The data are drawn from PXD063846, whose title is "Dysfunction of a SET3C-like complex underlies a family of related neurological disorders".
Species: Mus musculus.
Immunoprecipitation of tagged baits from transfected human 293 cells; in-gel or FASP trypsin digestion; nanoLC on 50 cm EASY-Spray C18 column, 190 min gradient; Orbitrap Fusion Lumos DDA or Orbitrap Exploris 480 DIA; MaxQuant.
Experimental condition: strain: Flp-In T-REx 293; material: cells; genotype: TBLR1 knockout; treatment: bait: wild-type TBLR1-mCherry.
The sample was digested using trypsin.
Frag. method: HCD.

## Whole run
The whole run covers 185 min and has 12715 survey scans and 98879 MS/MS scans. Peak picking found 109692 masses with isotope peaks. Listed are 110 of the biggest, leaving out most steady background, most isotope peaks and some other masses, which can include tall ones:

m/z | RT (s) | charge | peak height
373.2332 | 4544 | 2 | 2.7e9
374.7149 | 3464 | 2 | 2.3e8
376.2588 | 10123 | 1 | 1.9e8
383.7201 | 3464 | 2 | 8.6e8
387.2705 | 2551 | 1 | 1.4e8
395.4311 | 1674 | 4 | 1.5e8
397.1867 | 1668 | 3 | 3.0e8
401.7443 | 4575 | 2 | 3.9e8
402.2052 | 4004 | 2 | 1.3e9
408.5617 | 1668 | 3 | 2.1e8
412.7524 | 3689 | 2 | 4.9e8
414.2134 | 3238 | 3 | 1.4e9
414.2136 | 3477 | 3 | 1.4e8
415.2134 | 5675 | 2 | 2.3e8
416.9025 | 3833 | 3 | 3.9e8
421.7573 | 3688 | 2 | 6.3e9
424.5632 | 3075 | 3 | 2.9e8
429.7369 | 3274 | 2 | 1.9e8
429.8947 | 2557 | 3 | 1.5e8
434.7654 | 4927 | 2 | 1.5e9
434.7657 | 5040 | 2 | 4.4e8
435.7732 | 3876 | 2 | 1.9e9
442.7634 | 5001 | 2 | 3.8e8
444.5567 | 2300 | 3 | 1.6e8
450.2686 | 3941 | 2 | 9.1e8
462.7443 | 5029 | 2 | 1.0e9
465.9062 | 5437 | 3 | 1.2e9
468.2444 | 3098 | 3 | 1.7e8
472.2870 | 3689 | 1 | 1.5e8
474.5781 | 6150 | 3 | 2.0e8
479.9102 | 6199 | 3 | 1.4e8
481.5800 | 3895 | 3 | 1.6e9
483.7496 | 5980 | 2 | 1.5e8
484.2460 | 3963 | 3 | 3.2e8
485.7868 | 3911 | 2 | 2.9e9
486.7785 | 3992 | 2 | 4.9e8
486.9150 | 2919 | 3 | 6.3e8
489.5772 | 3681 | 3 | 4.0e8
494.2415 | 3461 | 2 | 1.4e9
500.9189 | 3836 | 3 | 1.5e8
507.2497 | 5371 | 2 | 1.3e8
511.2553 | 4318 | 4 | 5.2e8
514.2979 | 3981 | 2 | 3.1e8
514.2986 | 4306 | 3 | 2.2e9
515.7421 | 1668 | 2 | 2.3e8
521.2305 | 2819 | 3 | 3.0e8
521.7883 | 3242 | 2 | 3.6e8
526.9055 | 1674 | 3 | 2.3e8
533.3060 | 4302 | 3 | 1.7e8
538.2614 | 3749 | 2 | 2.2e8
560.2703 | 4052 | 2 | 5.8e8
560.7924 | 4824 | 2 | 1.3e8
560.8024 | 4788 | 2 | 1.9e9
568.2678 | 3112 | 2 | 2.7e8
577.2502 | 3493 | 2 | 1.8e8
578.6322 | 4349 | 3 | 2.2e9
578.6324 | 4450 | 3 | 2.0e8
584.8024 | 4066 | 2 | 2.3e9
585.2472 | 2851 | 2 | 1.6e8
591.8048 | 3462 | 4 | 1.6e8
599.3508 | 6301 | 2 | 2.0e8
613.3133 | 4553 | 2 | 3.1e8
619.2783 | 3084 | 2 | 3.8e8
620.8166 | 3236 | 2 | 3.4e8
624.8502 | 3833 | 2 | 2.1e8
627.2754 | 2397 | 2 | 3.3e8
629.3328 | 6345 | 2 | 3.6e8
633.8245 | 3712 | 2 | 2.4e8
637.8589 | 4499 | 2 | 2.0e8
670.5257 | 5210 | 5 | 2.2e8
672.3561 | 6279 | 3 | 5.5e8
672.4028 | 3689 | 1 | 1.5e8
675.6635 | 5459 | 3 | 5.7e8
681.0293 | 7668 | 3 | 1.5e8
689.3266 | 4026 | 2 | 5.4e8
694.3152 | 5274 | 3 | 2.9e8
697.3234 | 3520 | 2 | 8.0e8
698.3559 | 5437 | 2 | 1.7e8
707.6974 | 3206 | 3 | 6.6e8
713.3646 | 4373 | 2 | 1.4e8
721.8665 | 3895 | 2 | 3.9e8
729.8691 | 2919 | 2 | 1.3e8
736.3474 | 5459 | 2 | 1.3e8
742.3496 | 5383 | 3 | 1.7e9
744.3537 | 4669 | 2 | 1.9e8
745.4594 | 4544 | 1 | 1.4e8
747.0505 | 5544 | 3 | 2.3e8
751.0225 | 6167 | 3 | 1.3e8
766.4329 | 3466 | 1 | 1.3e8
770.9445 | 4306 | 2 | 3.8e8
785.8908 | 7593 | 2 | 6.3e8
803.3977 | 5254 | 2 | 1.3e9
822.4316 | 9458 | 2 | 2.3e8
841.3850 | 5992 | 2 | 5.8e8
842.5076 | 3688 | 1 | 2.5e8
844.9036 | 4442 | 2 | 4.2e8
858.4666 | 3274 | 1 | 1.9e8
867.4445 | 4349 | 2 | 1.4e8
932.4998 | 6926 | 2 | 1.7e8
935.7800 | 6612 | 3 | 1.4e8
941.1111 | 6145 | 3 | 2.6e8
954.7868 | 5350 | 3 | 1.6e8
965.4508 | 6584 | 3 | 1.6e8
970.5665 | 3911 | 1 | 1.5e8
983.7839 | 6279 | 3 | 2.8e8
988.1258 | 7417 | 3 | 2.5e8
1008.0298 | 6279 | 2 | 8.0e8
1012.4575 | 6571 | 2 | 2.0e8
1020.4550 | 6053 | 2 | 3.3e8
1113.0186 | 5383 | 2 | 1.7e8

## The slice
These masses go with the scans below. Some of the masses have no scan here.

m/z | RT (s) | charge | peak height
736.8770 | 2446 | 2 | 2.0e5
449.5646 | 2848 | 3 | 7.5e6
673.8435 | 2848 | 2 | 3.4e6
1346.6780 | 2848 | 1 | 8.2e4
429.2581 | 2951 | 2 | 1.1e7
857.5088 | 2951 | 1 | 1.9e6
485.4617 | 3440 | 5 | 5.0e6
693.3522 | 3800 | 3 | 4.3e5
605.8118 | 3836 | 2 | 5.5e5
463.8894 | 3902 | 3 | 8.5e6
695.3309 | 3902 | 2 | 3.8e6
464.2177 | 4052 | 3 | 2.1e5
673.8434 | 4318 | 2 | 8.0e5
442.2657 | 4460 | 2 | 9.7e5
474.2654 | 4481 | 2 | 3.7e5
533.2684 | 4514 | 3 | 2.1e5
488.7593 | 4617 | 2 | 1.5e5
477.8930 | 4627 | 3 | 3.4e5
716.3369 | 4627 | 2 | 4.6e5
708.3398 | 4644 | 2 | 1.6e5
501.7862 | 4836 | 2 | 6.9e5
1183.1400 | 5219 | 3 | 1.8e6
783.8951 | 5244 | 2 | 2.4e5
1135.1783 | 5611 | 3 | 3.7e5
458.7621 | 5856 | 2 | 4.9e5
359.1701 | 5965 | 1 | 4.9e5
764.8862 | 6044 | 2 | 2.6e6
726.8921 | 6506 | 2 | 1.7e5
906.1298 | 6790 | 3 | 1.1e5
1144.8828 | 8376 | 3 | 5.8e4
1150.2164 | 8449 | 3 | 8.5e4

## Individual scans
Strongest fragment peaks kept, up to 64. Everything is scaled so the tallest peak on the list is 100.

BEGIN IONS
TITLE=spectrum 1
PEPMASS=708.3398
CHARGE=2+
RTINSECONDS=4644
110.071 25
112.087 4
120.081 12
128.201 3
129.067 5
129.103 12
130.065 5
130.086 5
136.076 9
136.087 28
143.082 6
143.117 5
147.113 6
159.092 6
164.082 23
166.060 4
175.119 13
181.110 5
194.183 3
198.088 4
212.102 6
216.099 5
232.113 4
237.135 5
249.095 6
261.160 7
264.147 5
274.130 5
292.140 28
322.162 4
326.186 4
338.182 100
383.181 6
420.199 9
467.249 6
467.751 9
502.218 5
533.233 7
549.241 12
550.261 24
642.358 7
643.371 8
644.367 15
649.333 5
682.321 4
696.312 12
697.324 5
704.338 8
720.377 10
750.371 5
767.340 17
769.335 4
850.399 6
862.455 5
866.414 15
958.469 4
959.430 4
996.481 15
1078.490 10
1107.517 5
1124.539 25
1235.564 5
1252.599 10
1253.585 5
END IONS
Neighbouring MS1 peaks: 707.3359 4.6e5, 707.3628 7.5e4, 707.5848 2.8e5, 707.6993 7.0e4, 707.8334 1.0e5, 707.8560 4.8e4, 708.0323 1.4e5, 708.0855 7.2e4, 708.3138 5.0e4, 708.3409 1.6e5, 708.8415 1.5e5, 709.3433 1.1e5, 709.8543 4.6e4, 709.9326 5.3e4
Fragment annotation:
175.119  y1 +R
338.182  y2 +Y
550.261  y4 +PD
649.333  y5 +V
996.481  y8 +EFA
1124.539  y9 +Q
1252.599  y10 +Q
164.082  b1 +(+26)-H
292.140  b2 +Q
420.199  b3 +Q
549.241  b4 +E
696.312  b5 +F
767.340  b6 +A
866.414  b7 +V
1078.490  b9 +PD
533.233  y4-NH3
1107.517  y9-NH3
1235.564  y10-NH3
274.130  b2-H2O
136.087  a1
264.147  a2
110.071  immonium H
112.087  immonium R-NH3
120.081  immonium F
136.076  immonium Y
ID: (+26)-HQQEFAVPDYR (85%)

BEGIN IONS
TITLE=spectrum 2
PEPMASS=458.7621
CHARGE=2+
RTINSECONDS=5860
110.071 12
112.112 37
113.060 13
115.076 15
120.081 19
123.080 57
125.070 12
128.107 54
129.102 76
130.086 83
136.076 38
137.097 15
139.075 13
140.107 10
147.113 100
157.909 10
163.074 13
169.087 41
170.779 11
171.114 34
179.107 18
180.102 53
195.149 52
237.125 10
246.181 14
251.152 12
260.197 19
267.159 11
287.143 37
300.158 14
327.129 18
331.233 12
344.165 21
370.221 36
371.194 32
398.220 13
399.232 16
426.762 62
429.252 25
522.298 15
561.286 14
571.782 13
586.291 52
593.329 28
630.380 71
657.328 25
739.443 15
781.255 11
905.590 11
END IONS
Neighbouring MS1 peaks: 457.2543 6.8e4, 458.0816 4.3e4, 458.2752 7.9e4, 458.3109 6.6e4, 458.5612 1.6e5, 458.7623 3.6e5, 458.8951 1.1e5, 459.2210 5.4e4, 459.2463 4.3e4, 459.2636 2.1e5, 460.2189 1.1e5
Fragment annotation:
147.113  y1 +K
260.197  y2 +L
331.233  y3 +A
630.380  y6 +GLE
140.107  b1 +(+26)-L
287.143  b2 +M(ox)
344.165  b3 +G
586.291  b5 +LE
657.328  b6 +A
129.102  y1-H2O
130.086  y1-NH3
593.329  b6-CH4SO
112.112  a1
426.762  parent-CH4SO^2
300.158  internal-GLE
371.194  internal-GLEA
ID: (+26)-LM(ox)GLEALK (90%)

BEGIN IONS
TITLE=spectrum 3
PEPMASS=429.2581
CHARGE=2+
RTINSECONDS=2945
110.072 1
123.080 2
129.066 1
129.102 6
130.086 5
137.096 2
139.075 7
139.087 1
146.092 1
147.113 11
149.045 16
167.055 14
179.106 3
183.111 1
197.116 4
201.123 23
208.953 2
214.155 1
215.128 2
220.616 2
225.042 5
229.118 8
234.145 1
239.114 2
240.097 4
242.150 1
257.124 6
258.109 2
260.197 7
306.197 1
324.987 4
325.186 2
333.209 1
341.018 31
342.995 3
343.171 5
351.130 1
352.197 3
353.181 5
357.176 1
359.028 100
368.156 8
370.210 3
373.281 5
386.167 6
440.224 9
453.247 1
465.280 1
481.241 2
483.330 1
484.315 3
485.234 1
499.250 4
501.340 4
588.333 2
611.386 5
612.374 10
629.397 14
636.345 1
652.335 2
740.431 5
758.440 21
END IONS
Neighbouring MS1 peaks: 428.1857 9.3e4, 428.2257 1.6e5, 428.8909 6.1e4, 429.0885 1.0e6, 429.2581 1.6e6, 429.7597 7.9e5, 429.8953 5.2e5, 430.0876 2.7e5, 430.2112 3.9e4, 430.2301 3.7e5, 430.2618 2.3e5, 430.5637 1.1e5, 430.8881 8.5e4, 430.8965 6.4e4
Fragment annotation:
147.113  y1 +K
260.197  y2 +L
373.281  y3 +I
501.340  y4 +Q
629.397  y5 +Q
758.440  y6 +E
229.118  b2 +VE
357.176  b3 +Q
485.234  b4 +Q
129.102  y1-H2O
130.086  y1-NH3
483.330  y4-H2O
484.315  y4-NH3
612.374  y5-NH3
740.431  y6-H2O
201.123  a2
368.156  internal-EQQ-H2O
370.210  internal-QQI
386.167  internal-EQQ
499.250  internal-EQQI
ID: VEQQILK (99%)

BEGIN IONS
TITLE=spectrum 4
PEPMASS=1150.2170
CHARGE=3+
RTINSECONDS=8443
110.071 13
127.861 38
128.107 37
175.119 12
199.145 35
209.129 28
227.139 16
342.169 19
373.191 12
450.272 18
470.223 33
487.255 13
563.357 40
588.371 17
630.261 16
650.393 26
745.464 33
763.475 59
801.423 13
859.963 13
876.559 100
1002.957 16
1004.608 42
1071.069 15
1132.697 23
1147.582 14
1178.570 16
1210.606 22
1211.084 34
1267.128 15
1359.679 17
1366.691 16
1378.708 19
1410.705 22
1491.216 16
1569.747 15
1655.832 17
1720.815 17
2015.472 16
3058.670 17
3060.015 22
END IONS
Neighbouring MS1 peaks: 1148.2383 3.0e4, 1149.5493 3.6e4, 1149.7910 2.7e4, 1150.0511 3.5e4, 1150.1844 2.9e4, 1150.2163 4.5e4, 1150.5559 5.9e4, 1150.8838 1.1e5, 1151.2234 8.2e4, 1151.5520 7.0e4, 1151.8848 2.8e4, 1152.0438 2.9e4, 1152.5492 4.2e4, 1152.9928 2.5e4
Fragment annotation:
175.119  y1 +R
1210.606  y23^2
1359.679  y26^2 +GLQ
227.139  b2 +(ac)-LA
342.169  b3 +D
470.223  b4 +Q
630.261  b5 +C(cam)
209.129  b2-H2O
1491.216  b29-NH3^2
128.107  a1
199.145  a2
110.071  immonium H
ID: (ac)-LADQC(cam)TGLQGFLVFHSFGGGTGSGFTSLLM(ox)ER (40%)

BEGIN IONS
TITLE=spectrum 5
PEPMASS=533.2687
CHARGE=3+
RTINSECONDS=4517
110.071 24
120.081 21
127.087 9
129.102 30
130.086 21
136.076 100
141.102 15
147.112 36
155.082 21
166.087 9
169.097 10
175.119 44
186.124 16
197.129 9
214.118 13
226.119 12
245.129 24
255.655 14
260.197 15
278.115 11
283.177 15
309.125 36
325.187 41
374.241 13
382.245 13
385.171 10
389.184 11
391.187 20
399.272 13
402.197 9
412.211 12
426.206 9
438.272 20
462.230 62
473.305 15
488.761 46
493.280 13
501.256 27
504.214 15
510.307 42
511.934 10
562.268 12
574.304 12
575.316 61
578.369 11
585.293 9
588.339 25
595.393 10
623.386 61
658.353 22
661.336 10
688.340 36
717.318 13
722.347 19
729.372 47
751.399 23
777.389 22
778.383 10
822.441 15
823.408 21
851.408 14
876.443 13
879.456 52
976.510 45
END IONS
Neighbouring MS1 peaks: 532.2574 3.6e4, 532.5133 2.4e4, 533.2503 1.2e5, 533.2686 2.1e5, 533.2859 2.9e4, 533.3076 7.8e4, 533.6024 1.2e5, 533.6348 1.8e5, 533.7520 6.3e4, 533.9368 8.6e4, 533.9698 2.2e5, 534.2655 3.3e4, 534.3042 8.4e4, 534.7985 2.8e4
Fragment annotation:
175.119  y1 +R
462.230  y4 +ATD
575.316  y5 +L
722.347  y6 +M(ox)
402.197  b3 +(cam)-TDK
876.443  b7
658.353  y6-CH4SO
385.171  b3-NH3
511.934  parent-CH4SO^3
120.081  immonium F
ID: (cam)-TDKVFEVM(ox)LATDR (45%); TDK(cam)VFEVM(ox)LATDR (20%); TD(cam)KVFEVM(ox)LATDR (5%)

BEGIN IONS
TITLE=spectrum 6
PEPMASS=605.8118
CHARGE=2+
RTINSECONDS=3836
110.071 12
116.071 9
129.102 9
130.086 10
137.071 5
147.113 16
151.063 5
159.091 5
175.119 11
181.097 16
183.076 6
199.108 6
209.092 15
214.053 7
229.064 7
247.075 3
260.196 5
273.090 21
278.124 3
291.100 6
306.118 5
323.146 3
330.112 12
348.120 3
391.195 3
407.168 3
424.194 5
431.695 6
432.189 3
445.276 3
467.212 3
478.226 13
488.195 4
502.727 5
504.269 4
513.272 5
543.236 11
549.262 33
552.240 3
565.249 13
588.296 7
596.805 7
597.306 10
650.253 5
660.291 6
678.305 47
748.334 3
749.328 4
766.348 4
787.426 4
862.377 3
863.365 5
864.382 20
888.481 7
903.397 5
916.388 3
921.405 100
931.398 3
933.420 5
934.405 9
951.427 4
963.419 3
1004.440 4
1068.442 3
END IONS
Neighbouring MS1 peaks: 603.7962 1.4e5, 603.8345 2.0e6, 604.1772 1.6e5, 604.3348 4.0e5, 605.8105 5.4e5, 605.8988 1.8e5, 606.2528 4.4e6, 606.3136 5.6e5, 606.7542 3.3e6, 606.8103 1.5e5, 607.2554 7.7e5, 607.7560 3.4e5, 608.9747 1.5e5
Fragment annotation:
147.113  y1 +K
260.196  y2 +I
445.276  y4 +NA
787.426  y7 +NEV
888.481  y8 +T
513.272  y9^2 +H
323.146  b3 +QGH
424.194  b4 +T
766.348  b7 +NEV
951.427  b9 +NA
129.102  y1-H2O
130.086  y1-NH3
504.269  y9-H2O^2
306.118  b3-NH3
407.168  b4-NH3
650.253  b6-NH3
748.334  b7-H2O
749.328  b7-NH3
862.377  b8-H2O
863.365  b8-NH3
431.695  b8-H2O^2
432.189  b8-NH3^2
933.420  b9-H2O
934.405  b9-NH3
467.212  b9-H2O^2
596.805  parent-H2O^2
110.071  immonium H
ID: QGHTNEVNAIK (99%)

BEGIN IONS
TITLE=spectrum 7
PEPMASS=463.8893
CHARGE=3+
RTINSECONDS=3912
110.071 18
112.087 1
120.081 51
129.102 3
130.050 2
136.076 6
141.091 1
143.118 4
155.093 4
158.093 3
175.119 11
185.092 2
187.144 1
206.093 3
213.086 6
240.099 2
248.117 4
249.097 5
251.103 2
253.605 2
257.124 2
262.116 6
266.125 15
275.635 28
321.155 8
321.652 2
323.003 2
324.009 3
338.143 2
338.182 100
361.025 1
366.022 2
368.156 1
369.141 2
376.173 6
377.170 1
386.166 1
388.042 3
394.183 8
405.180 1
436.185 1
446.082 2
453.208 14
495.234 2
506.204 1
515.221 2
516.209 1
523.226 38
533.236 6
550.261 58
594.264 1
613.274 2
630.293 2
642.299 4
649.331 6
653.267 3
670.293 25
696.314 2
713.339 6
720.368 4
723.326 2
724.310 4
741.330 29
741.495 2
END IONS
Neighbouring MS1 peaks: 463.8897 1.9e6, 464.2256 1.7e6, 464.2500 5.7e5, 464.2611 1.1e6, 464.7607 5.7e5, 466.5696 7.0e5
Against scan 1, this peptide measures about 26.02 Da lighter. The peaks in common include scan 1's y1, y2, y4 and y5. Shifted by that mass: that scan's b2 to 266.125, b3 to 394.183, b4 to 523.226, b5 to 670.293, b6 to 741.330.
Fragment annotation:
175.119  y1 +R
338.182  y2 +Y
453.208  y3 +D
550.261  y4 +P
275.635  y4^2
649.331  y5 +V
720.368  y6 +A
266.125  b2 +HQ
394.183  b3 +Q
523.226  b4 +E
262.116  b4^2
670.293  b5 +F
741.330  b6 +A
158.093  y1-NH3
321.155  y2-NH3
436.185  y3-NH3
533.236  y4-NH3
248.117  b2-H2O
249.097  b2-NH3
376.173  b3-H2O
506.204  b4-NH3
253.605  b4-NH3^2
653.267  b5-NH3
723.326  b6-H2O
724.310  b6-NH3
495.234  a4
642.299  a5
713.339  a6
185.092  internal-PD-CO
213.086  internal-PD
257.124  internal-QQ
368.156  internal-QQE-H2O
386.166  internal-QQE
405.180  internal-QEF
110.071  immonium H
112.087  immonium R-NH3
120.081  immonium F
136.076  immonium Y
ID: HQQEFAVPDYR (99%)

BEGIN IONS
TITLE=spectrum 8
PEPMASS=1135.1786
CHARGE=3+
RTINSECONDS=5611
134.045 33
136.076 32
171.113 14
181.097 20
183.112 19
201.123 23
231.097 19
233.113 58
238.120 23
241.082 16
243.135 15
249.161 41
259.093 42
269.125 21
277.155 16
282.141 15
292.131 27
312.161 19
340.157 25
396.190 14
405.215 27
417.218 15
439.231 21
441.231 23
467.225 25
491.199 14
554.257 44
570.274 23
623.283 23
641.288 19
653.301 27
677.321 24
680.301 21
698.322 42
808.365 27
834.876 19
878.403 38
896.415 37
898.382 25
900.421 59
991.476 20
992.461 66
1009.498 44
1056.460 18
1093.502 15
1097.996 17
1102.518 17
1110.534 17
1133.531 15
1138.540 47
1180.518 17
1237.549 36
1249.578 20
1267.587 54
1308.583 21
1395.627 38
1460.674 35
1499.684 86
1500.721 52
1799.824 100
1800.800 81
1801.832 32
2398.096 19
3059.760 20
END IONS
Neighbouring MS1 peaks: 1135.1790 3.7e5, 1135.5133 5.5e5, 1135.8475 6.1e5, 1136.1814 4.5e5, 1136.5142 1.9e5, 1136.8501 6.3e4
Fragment annotation: no assignments
ID: no reliable match

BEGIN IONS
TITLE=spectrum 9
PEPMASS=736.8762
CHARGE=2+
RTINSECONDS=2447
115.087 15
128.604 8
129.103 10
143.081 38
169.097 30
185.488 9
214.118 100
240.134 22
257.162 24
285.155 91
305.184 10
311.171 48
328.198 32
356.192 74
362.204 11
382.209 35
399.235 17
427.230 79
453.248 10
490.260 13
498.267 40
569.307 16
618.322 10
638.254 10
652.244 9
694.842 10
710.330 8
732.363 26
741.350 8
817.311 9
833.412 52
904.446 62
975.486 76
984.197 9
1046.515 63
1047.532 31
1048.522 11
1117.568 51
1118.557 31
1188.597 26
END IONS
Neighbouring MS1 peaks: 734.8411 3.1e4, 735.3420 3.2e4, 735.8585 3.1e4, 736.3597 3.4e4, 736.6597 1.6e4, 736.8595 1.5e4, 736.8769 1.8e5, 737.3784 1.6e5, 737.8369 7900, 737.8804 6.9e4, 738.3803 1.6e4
Fragment annotation:
305.184  y3 +SAK
362.204  y4 +G
490.260  y5 +Q
618.322  y6 +Q
732.363  y7 +N
833.412  y8 +T
904.446  y9 +A
975.486  y10 +A
1046.515  y11 +A
1117.568  y12 +A
1188.597  y13 +A
143.081  b2 +AA
214.118  b3 +A
285.155  b4 +A
356.192  b5 +A
427.230  b6 +A
498.267  b7 +A
569.307  b8 +A
129.103  y1-H2O
115.087  a2
257.162  a4
328.198  a5
399.235  a6
ID: AAAAAAAAATNQQGSAK (99%)

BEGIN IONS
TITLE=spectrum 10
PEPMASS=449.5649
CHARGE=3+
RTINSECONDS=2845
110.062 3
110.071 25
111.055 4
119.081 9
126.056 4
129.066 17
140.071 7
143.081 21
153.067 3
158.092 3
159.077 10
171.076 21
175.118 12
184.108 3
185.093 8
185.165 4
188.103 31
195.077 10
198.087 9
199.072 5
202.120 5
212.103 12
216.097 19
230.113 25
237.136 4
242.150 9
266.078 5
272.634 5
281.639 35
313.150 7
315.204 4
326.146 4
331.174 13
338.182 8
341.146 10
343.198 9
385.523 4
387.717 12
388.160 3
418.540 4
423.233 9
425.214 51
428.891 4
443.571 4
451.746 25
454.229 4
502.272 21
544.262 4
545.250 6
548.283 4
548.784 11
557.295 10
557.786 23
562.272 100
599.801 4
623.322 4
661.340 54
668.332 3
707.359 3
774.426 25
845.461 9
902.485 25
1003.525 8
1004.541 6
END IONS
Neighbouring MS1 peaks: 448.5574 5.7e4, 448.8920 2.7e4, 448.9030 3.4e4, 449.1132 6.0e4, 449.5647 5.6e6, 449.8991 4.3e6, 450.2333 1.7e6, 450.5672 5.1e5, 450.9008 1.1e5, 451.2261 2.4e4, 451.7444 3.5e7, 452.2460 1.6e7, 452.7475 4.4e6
Fragment annotation:
175.118  y1 +R
338.182  y2 +Y
425.214  y3 +S
562.272  y4 +H
281.639  y4^2
661.340  y5 +V
331.174  y5^2
774.426  y6 +L
387.717  y6^2
845.461  y7 +A
423.233  y7^2
902.485  y8 +G
451.746  y8^2
1003.525  y9 +T
502.272  y9^2
216.097  b2 +NT
158.092  y1-NH3
544.262  y4-H2O
545.250  y4-NH3
272.634  y4-H2O^2
557.295  y10-H2O^2
557.786  y10-NH3^2
198.087  b2-H2O
199.072  b2-NH3
326.146  b3-H2O
668.332  b7-H2O
188.103  a2
129.066  internal-GA
159.077  internal-TG
202.120  internal-TQ-CO
212.103  internal-TQ-H2O
230.113  internal-TQ
237.136  internal-VH
242.150  internal-GAL
343.198  internal-TGAL
388.160  internal-HSY
110.071  immonium H
ID: NTQTGALVHSYR (99%)

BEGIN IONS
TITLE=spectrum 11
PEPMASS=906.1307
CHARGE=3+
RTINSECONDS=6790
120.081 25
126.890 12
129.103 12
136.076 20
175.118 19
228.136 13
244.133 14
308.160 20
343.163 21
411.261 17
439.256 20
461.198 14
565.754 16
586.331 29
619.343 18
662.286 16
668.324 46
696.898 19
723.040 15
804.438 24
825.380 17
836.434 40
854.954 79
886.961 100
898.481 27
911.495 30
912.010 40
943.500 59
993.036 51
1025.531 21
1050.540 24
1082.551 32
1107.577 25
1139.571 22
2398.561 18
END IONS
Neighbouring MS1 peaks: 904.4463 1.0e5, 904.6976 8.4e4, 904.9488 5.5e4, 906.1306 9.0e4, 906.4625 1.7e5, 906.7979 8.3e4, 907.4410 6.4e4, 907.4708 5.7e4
Fragment annotation:
175.118  y1 +R
836.434  y14^2
886.961  y15^2 +T
943.500  y16^2 +I
1082.551  y18^2 +DY
1139.571  y19^2 +N
439.256  b4
668.324  b6 +ND
308.160  b3-H2O
411.261  a4
343.163  internal-LND
136.076  immonium Y
ID: (pyro)-QTILNDYITSQQMQVNLRPDVTR (90%)

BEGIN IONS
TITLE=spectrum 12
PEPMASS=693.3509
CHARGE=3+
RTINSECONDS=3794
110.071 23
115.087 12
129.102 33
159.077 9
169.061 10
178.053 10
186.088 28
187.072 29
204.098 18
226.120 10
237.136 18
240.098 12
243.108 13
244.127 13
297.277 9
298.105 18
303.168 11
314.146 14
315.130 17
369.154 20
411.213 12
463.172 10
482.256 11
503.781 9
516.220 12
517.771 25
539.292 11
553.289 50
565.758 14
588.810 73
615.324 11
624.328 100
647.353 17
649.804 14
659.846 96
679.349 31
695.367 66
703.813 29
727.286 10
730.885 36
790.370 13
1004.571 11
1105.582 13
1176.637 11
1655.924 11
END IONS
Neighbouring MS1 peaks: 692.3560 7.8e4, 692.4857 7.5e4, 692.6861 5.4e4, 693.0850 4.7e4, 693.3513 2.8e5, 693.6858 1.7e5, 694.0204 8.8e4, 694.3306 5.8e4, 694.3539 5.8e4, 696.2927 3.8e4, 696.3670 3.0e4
Fragment annotation:
204.098  y2 +QG
244.127  b2 +DK
411.213  b7^2
482.256  b9^2 +AA
517.771  b10^2 +A
1105.582  b11 +A
553.289  b11^2
588.810  b12^2 +A
624.328  b13^2 +A
659.846  b14^2 +A
695.367  b15^2 +A
730.885  b16^2 +A
186.088  y2-H2O
187.072  y2-NH3
314.146  y3-H2O
315.130  y3-NH3
226.120  b2-H2O
539.292  b5-NH3
615.324  b13-H2O^2
243.108  internal-NQ
110.071  immonium H
ID: DKLAQQHAAAAAAAAAATNQQG (99%)

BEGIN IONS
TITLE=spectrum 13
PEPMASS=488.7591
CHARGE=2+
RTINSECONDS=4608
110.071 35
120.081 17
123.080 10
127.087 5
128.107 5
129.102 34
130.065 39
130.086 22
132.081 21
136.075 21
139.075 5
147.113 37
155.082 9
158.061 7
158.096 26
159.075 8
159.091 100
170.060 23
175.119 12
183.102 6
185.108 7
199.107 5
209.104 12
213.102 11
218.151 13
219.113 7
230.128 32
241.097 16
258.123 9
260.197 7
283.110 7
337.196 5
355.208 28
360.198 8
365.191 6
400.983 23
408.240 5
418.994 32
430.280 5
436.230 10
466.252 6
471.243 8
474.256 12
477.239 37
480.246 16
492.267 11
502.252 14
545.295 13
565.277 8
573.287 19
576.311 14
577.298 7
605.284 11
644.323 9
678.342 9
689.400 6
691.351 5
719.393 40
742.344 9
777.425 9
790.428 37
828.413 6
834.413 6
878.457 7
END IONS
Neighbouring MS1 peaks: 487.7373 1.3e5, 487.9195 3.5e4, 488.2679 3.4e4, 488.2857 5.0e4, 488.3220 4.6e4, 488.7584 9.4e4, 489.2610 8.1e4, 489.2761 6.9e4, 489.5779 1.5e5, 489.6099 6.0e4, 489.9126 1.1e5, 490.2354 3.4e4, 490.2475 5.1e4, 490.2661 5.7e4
Fragment annotation:
147.113  y1 +K
218.151  y2 +A
355.208  y3 +H
492.267  y4 +H
719.393  y7 +GGL
360.198  y7^2
790.428  y8 +A
258.123  b2 +WA
129.102  y1-H2O
130.086  y1-NH3
337.196  y3-H2O
474.256  y4-H2O
230.128  a2
480.246  parent-NH3^2
365.191  internal-GGLH
110.071  immonium H
159.091  immonium W
ID: WAGGLHHAK (99%)

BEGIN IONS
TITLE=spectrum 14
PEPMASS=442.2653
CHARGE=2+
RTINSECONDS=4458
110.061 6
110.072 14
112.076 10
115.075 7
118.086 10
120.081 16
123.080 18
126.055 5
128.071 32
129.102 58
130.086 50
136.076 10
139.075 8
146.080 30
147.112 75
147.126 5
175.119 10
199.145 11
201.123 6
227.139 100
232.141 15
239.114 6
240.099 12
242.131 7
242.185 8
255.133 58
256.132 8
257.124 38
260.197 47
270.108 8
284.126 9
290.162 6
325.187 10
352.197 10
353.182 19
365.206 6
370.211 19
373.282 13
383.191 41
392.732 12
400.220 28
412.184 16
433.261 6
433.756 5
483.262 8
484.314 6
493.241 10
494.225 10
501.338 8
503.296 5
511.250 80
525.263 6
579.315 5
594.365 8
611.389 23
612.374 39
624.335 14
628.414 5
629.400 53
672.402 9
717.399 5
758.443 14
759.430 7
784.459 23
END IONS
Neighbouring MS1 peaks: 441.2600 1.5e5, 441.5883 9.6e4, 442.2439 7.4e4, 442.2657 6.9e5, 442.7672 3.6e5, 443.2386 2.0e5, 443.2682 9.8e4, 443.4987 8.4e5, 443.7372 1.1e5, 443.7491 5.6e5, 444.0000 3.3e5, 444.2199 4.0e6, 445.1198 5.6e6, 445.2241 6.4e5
Relative to scan 3, this peptide measures about 26.01 Da heavier. Recurring here: that scan's y1, y2, y3, y4, y5 and y6. Shifted by that mass: scan 3's b2 to 255.133, b3 to 383.191, b4 to 511.250.
Fragment annotation:
147.112  y1 +K
260.197  y2 +L
373.282  y3 +I
501.338  y4 +Q
629.400  y5 +Q
758.443  y6 +E
255.133  b2 +(+26)-VE
383.191  b3 +Q
511.250  b4 +Q
624.335  b5 +I
129.102  y1-H2O
130.086  y1-NH3
242.185  y2-H2O
484.314  y4-NH3
612.374  y5-NH3
493.241  b4-H2O
494.225  b4-NH3
227.139  a2
433.261  parent-H2O^2
433.756  parent-NH3^2
257.124  internal-QQ
370.211  internal-QQI
ID: (+26)-VEQQILK (85%)

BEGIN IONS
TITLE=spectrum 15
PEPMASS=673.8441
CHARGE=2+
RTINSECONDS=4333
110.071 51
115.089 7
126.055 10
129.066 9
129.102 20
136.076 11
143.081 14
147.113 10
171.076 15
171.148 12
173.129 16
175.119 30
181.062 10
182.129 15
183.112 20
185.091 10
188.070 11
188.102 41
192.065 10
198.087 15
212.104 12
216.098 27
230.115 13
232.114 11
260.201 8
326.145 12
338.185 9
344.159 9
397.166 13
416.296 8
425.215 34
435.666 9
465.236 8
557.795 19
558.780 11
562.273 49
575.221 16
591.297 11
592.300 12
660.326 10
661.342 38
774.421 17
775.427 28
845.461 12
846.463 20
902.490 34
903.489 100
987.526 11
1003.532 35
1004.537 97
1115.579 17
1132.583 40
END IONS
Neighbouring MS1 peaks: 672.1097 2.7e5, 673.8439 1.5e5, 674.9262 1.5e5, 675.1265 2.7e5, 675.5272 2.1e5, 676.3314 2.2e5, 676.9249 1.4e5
Same neutral mass as scan 10, in a different charge state, but 25 min later. Recurring here: that scan's y2, y3, y4, y5, y6, y7, y8 and y9.
Fragment annotation:
175.119  y1 +R
338.185  y2 +Y
425.215  y3 +S
562.273  y4 +H
661.342  y5 +V
774.421  y6 +L
845.461  y7 +A
902.490  y8 +G
1003.532  y9 +T
216.098  b2 +NT
344.159  b3 +Q
198.087  b2-H2O
326.145  b3-H2O
188.102  a2
129.066  internal-GA
212.104  internal-TQ-H2O
230.115  internal-TQ
110.071  immonium H
136.076  immonium Y
ID: NTQTGALVHSYR (99%)

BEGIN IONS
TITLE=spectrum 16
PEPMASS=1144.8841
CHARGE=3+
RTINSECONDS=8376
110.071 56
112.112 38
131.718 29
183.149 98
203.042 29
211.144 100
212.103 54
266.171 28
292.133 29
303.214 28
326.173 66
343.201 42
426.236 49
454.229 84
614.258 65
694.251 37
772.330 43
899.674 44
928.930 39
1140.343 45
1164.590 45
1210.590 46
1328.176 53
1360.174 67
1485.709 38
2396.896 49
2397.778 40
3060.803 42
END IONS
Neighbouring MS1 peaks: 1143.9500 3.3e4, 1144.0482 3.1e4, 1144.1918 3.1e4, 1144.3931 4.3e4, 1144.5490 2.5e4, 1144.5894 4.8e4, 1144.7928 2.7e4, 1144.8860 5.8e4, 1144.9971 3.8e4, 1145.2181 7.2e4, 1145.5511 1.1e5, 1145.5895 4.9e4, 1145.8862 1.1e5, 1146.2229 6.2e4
Fragment annotation:
1485.709  y15
928.930  y18^2 +HSF
1210.590  y23^2
211.144  b2 +(+26)-LA
326.173  b3 +D
454.229  b4 +Q
614.258  b5 +C(cam)
772.330  b7 +TG
112.112  a1
183.149  a2
426.236  a4
110.071  immonium H
ID: (+26)-LADQC(cam)TGLQGFLVFHSFGGGTGSGFTSLLM(ox)ER (40%)

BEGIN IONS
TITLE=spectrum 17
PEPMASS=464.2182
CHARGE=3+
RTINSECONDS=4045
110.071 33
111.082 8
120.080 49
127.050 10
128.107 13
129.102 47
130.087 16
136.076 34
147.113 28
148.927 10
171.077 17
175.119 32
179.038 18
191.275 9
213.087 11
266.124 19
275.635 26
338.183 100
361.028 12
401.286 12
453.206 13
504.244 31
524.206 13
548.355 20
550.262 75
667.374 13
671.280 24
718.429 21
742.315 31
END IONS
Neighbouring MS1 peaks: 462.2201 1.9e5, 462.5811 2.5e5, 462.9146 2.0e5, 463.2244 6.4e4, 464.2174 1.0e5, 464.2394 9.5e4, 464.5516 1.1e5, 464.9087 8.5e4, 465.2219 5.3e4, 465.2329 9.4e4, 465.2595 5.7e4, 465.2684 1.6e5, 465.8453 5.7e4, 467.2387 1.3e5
Against scan 7, this peptide measures about 0.99 Da heavier. The peaks in common include that scan's b2, y1, y2, y3, y4 and y4^2. Shifted by that mass: that scan's b4 to 524.206, b5 to 671.280, b6 to 742.315.
Fragment annotation:
175.119  y1 +R
338.183  y2 +Y
453.206  y3 +D
550.262  y4 +P
275.635  y4^2
266.124  b2 +HQ
524.206  b4 +Q(deam)E
671.280  b5 +F
742.315  b6 +A
213.087  internal-PD
110.071  immonium H
120.080  immonium F
136.076  immonium Y
ID: HQQ(deam)EFAVPDYR (95%)

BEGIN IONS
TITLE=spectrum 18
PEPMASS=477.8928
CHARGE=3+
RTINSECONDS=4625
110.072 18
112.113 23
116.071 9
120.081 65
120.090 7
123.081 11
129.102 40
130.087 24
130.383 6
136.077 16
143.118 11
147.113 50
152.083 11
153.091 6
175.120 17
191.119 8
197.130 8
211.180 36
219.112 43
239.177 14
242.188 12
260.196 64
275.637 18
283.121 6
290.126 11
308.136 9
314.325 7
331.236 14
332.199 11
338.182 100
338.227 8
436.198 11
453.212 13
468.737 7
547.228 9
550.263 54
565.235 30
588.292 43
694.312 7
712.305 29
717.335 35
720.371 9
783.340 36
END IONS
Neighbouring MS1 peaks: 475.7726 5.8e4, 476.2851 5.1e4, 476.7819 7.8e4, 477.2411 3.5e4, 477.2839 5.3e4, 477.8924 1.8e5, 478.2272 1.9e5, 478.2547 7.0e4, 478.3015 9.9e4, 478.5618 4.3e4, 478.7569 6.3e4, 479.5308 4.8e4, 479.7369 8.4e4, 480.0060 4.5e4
Against scan 7, this peptide measures about 42.01 Da heavier. Recurring here: scan 7's y1, y2, y3, y4, y4^2 and y6. Moved by the same mass, divided by the ion's charge: scan 7's b2 to 308.136, b3 to 436.198, b4 to 565.235, b4^2 to 283.121, b5 to 712.305.
Fragment annotation:
175.120  y1 +R
338.182  y2 +Y
453.212  y3 +D
550.263  y4 +P
275.637  y4^2
720.371  y6 +AV
308.136  b2 +(ac)-HQ
436.198  b3 +Q
565.235  b4 +E
283.121  b4^2
712.305  b5 +F
783.340  b6 +A
290.126  b2-H2O
547.228  b4-H2O
152.083  a1
191.119  internal-FA-CO
197.130  internal-VP
219.112  internal-FA
110.072  immonium H
120.081  immonium F
136.077  immonium Y
ID: (ac)-HQQEFAVPDYR (85%)

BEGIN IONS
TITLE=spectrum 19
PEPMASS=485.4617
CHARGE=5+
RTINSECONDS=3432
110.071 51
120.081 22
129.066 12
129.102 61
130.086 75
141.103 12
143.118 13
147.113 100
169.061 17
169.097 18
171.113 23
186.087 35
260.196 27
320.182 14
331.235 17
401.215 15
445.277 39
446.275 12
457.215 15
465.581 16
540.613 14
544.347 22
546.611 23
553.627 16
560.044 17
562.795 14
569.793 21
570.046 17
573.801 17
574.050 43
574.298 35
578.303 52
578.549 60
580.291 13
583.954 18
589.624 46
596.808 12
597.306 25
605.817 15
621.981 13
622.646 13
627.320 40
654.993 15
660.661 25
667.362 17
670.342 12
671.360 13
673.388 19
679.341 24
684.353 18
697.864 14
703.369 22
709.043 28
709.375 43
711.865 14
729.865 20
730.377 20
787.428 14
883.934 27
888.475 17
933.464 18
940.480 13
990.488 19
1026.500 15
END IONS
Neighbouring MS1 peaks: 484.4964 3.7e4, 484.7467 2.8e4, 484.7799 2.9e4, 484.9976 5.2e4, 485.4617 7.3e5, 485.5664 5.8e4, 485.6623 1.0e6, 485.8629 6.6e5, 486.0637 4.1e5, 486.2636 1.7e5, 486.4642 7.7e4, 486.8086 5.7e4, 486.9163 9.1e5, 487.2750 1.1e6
Relative to scan 6, this peptide measures about 1212.66 Da heavier. Shared peaks include that scan's y1, y2, y4, y7 and y8.
Fragment annotation:
147.113  y1 +K
260.196  y2 +I
331.235  y3 +A
445.277  y4 +N
544.347  y5 +V
673.388  y6 +E
787.428  y7 +N
888.475  y8 +T
605.817  y11^2 +QGH
679.341  y12^2 +F
729.865  y13^2 +T
171.113  b1 +(cam)-L
627.320  b5
671.360  b11^2
940.480  b16^2
129.102  y1-H2O
130.086  y1-NH3
596.808  y11-H2O^2
597.306  y11-NH3^2
670.342  y12-H2O^2
143.118  a1
457.215  internal-GQDR
110.071  immonium H
120.081  immonium F
ID: (cam)-LGQDRPIKTFQGHTNEVNAIK (60%); LGQD(cam)RPIKTFQGHTNEVNAIK (10%)

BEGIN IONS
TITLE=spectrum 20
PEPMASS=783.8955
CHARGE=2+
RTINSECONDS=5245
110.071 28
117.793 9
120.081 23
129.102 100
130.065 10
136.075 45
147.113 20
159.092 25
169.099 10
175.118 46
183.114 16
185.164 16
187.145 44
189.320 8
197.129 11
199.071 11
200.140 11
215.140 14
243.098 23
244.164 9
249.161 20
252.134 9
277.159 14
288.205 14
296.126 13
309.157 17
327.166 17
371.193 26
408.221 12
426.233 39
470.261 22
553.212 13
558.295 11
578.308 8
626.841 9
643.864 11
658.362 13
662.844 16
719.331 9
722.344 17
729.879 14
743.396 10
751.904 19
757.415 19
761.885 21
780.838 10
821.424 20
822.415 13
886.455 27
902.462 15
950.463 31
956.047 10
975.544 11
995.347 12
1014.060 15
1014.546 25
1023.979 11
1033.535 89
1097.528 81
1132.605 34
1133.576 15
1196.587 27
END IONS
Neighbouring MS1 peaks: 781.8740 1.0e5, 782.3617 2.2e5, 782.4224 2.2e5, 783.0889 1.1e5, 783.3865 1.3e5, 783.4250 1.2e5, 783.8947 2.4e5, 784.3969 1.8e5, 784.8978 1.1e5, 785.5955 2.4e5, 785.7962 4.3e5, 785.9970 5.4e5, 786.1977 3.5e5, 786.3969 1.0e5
Fragment annotation:
175.118  y1 +R
722.344  y6
821.424  y7 +V
950.463  y8 +E
1097.528  y9 +F
1196.587  y10 +V
662.844  y11^2 +K
243.098  b2 +(+26)-TD
371.193  b3 +K
470.261  b4 +V
558.295  y5-NH3
757.415  y7-CH4SO
1033.535  y9-CH4SO
1132.605  y10-CH4SO
120.081  immonium F
ID: (+26)-TDKVFEVM(ox)LATDR (85%)

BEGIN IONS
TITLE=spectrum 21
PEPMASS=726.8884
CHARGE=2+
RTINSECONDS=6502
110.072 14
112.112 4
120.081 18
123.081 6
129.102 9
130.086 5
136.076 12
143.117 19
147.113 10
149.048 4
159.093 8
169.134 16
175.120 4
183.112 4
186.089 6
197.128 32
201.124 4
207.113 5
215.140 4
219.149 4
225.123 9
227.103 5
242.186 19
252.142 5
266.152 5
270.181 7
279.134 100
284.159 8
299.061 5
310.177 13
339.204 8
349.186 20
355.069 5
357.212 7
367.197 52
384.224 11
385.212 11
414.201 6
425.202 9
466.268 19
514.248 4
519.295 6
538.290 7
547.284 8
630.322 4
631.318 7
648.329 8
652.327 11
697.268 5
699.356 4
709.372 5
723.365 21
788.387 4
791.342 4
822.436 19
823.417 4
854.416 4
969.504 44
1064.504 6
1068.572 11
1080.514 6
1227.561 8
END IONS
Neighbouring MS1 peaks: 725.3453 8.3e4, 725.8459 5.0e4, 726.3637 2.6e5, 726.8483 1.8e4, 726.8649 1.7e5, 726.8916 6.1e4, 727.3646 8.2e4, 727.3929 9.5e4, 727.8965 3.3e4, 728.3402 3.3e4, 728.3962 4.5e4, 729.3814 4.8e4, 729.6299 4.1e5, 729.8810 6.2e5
Fragment annotation:
147.113  y1 +K
310.177  y2 +Y
425.202  y3 +D
538.290  y4 +L
652.327  y5 +N
723.365  y6 +A
822.436  y7 +V
969.504  y8 +F
1068.572  y9 +V
197.128  b2 +(+26)-LG
284.159  b3 +S
385.212  b4 +T
129.102  y1-H2O
130.086  y1-NH3
648.329  y12-H2O^2
266.152  b3-H2O
367.197  b4-H2O
466.268  b5-H2O
112.112  a1
169.134  a2
357.212  a4
183.112  internal-TV-H2O
186.089  internal-AN
201.124  internal-TV
414.201  internal-ANLD
120.081  immonium F
136.076  immonium Y
ID: (+26)-LGSTVFVANLDYK (90%)

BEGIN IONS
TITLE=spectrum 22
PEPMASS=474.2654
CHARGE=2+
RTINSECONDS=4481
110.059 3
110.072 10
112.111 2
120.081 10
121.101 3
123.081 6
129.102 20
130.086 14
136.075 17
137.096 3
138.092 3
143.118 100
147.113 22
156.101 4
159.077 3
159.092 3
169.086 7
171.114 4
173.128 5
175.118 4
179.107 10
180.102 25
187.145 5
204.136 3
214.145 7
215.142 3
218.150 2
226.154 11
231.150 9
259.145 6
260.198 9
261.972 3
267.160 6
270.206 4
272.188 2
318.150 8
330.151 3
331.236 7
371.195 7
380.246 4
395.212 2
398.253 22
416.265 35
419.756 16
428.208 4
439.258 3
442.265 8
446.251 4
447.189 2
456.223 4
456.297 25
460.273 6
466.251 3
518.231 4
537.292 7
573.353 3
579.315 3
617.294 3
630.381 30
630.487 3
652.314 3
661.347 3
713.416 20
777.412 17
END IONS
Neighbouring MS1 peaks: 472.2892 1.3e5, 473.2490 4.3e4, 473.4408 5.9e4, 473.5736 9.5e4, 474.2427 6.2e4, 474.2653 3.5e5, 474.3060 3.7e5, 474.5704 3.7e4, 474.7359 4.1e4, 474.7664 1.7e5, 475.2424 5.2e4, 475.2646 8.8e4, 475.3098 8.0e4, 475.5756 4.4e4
Compared with scan 2, this peptide measures about 31.01 Da heavier. Shared peaks include that scan's y1, y2, y3 and y6. Shifted by that mass: scan 2's b1 to 171.114, b2 to 318.150, b5 to 617.294.
Fragment annotation:
147.113  y1 +K
260.198  y2 +L
331.236  y3 +A
460.273  y4 +E
573.353  y5 +L
630.381  y6 +G
777.412  y7 +M(ox)
171.114  b1 +(cam)-L
318.150  b2 +M(ox)
617.294  b5 +GLE
129.102  y1-H2O
130.086  y1-NH3
442.265  y4-H2O
713.416  y7-CH4SO
143.118  a1
447.189  internal-M(ox)GLE
ID: (cam)-LM(ox)GLEALK (90%)

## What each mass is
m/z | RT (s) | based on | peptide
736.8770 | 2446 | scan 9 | AAAAAAAAATNQQGSAK
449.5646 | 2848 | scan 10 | NTQTGALVHSYR
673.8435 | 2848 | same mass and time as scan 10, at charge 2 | NTQTGALVHSYR
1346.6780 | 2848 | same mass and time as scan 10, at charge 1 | NTQTGALVHSYR
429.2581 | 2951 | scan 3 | VEQQILK
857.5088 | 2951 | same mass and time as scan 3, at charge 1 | VEQQILK
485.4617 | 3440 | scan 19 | (cam)-LGQDRPIKTFQGHTNEVNAIK (uncertain)
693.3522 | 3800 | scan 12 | DKLAQQHAAAAAAAAAATNQQG
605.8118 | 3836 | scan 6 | QGHTNEVNAIK
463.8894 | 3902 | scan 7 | HQQEFAVPDYR
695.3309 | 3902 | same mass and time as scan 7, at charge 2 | HQQEFAVPDYR
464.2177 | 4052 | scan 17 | HQQ(deam)EFAVPDYR
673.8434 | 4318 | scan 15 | NTQTGALVHSYR
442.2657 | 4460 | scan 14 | (+26)-VEQQILK
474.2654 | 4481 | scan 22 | (cam)-LM(ox)GLEALK
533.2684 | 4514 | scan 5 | (cam)-TDKVFEVM(ox)LATDR (only a guess)
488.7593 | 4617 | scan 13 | WAGGLHHAK
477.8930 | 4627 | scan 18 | (ac)-HQQEFAVPDYR
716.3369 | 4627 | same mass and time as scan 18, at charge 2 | (ac)-HQQEFAVPDYR
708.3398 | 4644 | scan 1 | (+26)-HQQEFAVPDYR
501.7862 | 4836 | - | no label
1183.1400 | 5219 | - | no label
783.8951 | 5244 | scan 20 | (+26)-TDKVFEVM(ox)LATDR
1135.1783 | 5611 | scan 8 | no label
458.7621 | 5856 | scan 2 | (+26)-LM(ox)GLEALK
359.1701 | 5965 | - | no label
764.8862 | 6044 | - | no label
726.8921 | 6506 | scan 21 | (+26)-LGSTVFVANLDYK
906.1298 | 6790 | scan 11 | (pyro)-QTILNDYITSQQMQVNLRPDVTR
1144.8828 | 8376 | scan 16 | (+26)-LADQC(cam)TGLQGFLVFHSFGGGTGSGFTSLLM(ox)ER (only a guess)
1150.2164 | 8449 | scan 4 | (ac)-LADQC(cam)TGLQGFLVFHSFGGGTGSGFTSLLM(ox)ER (only a guess)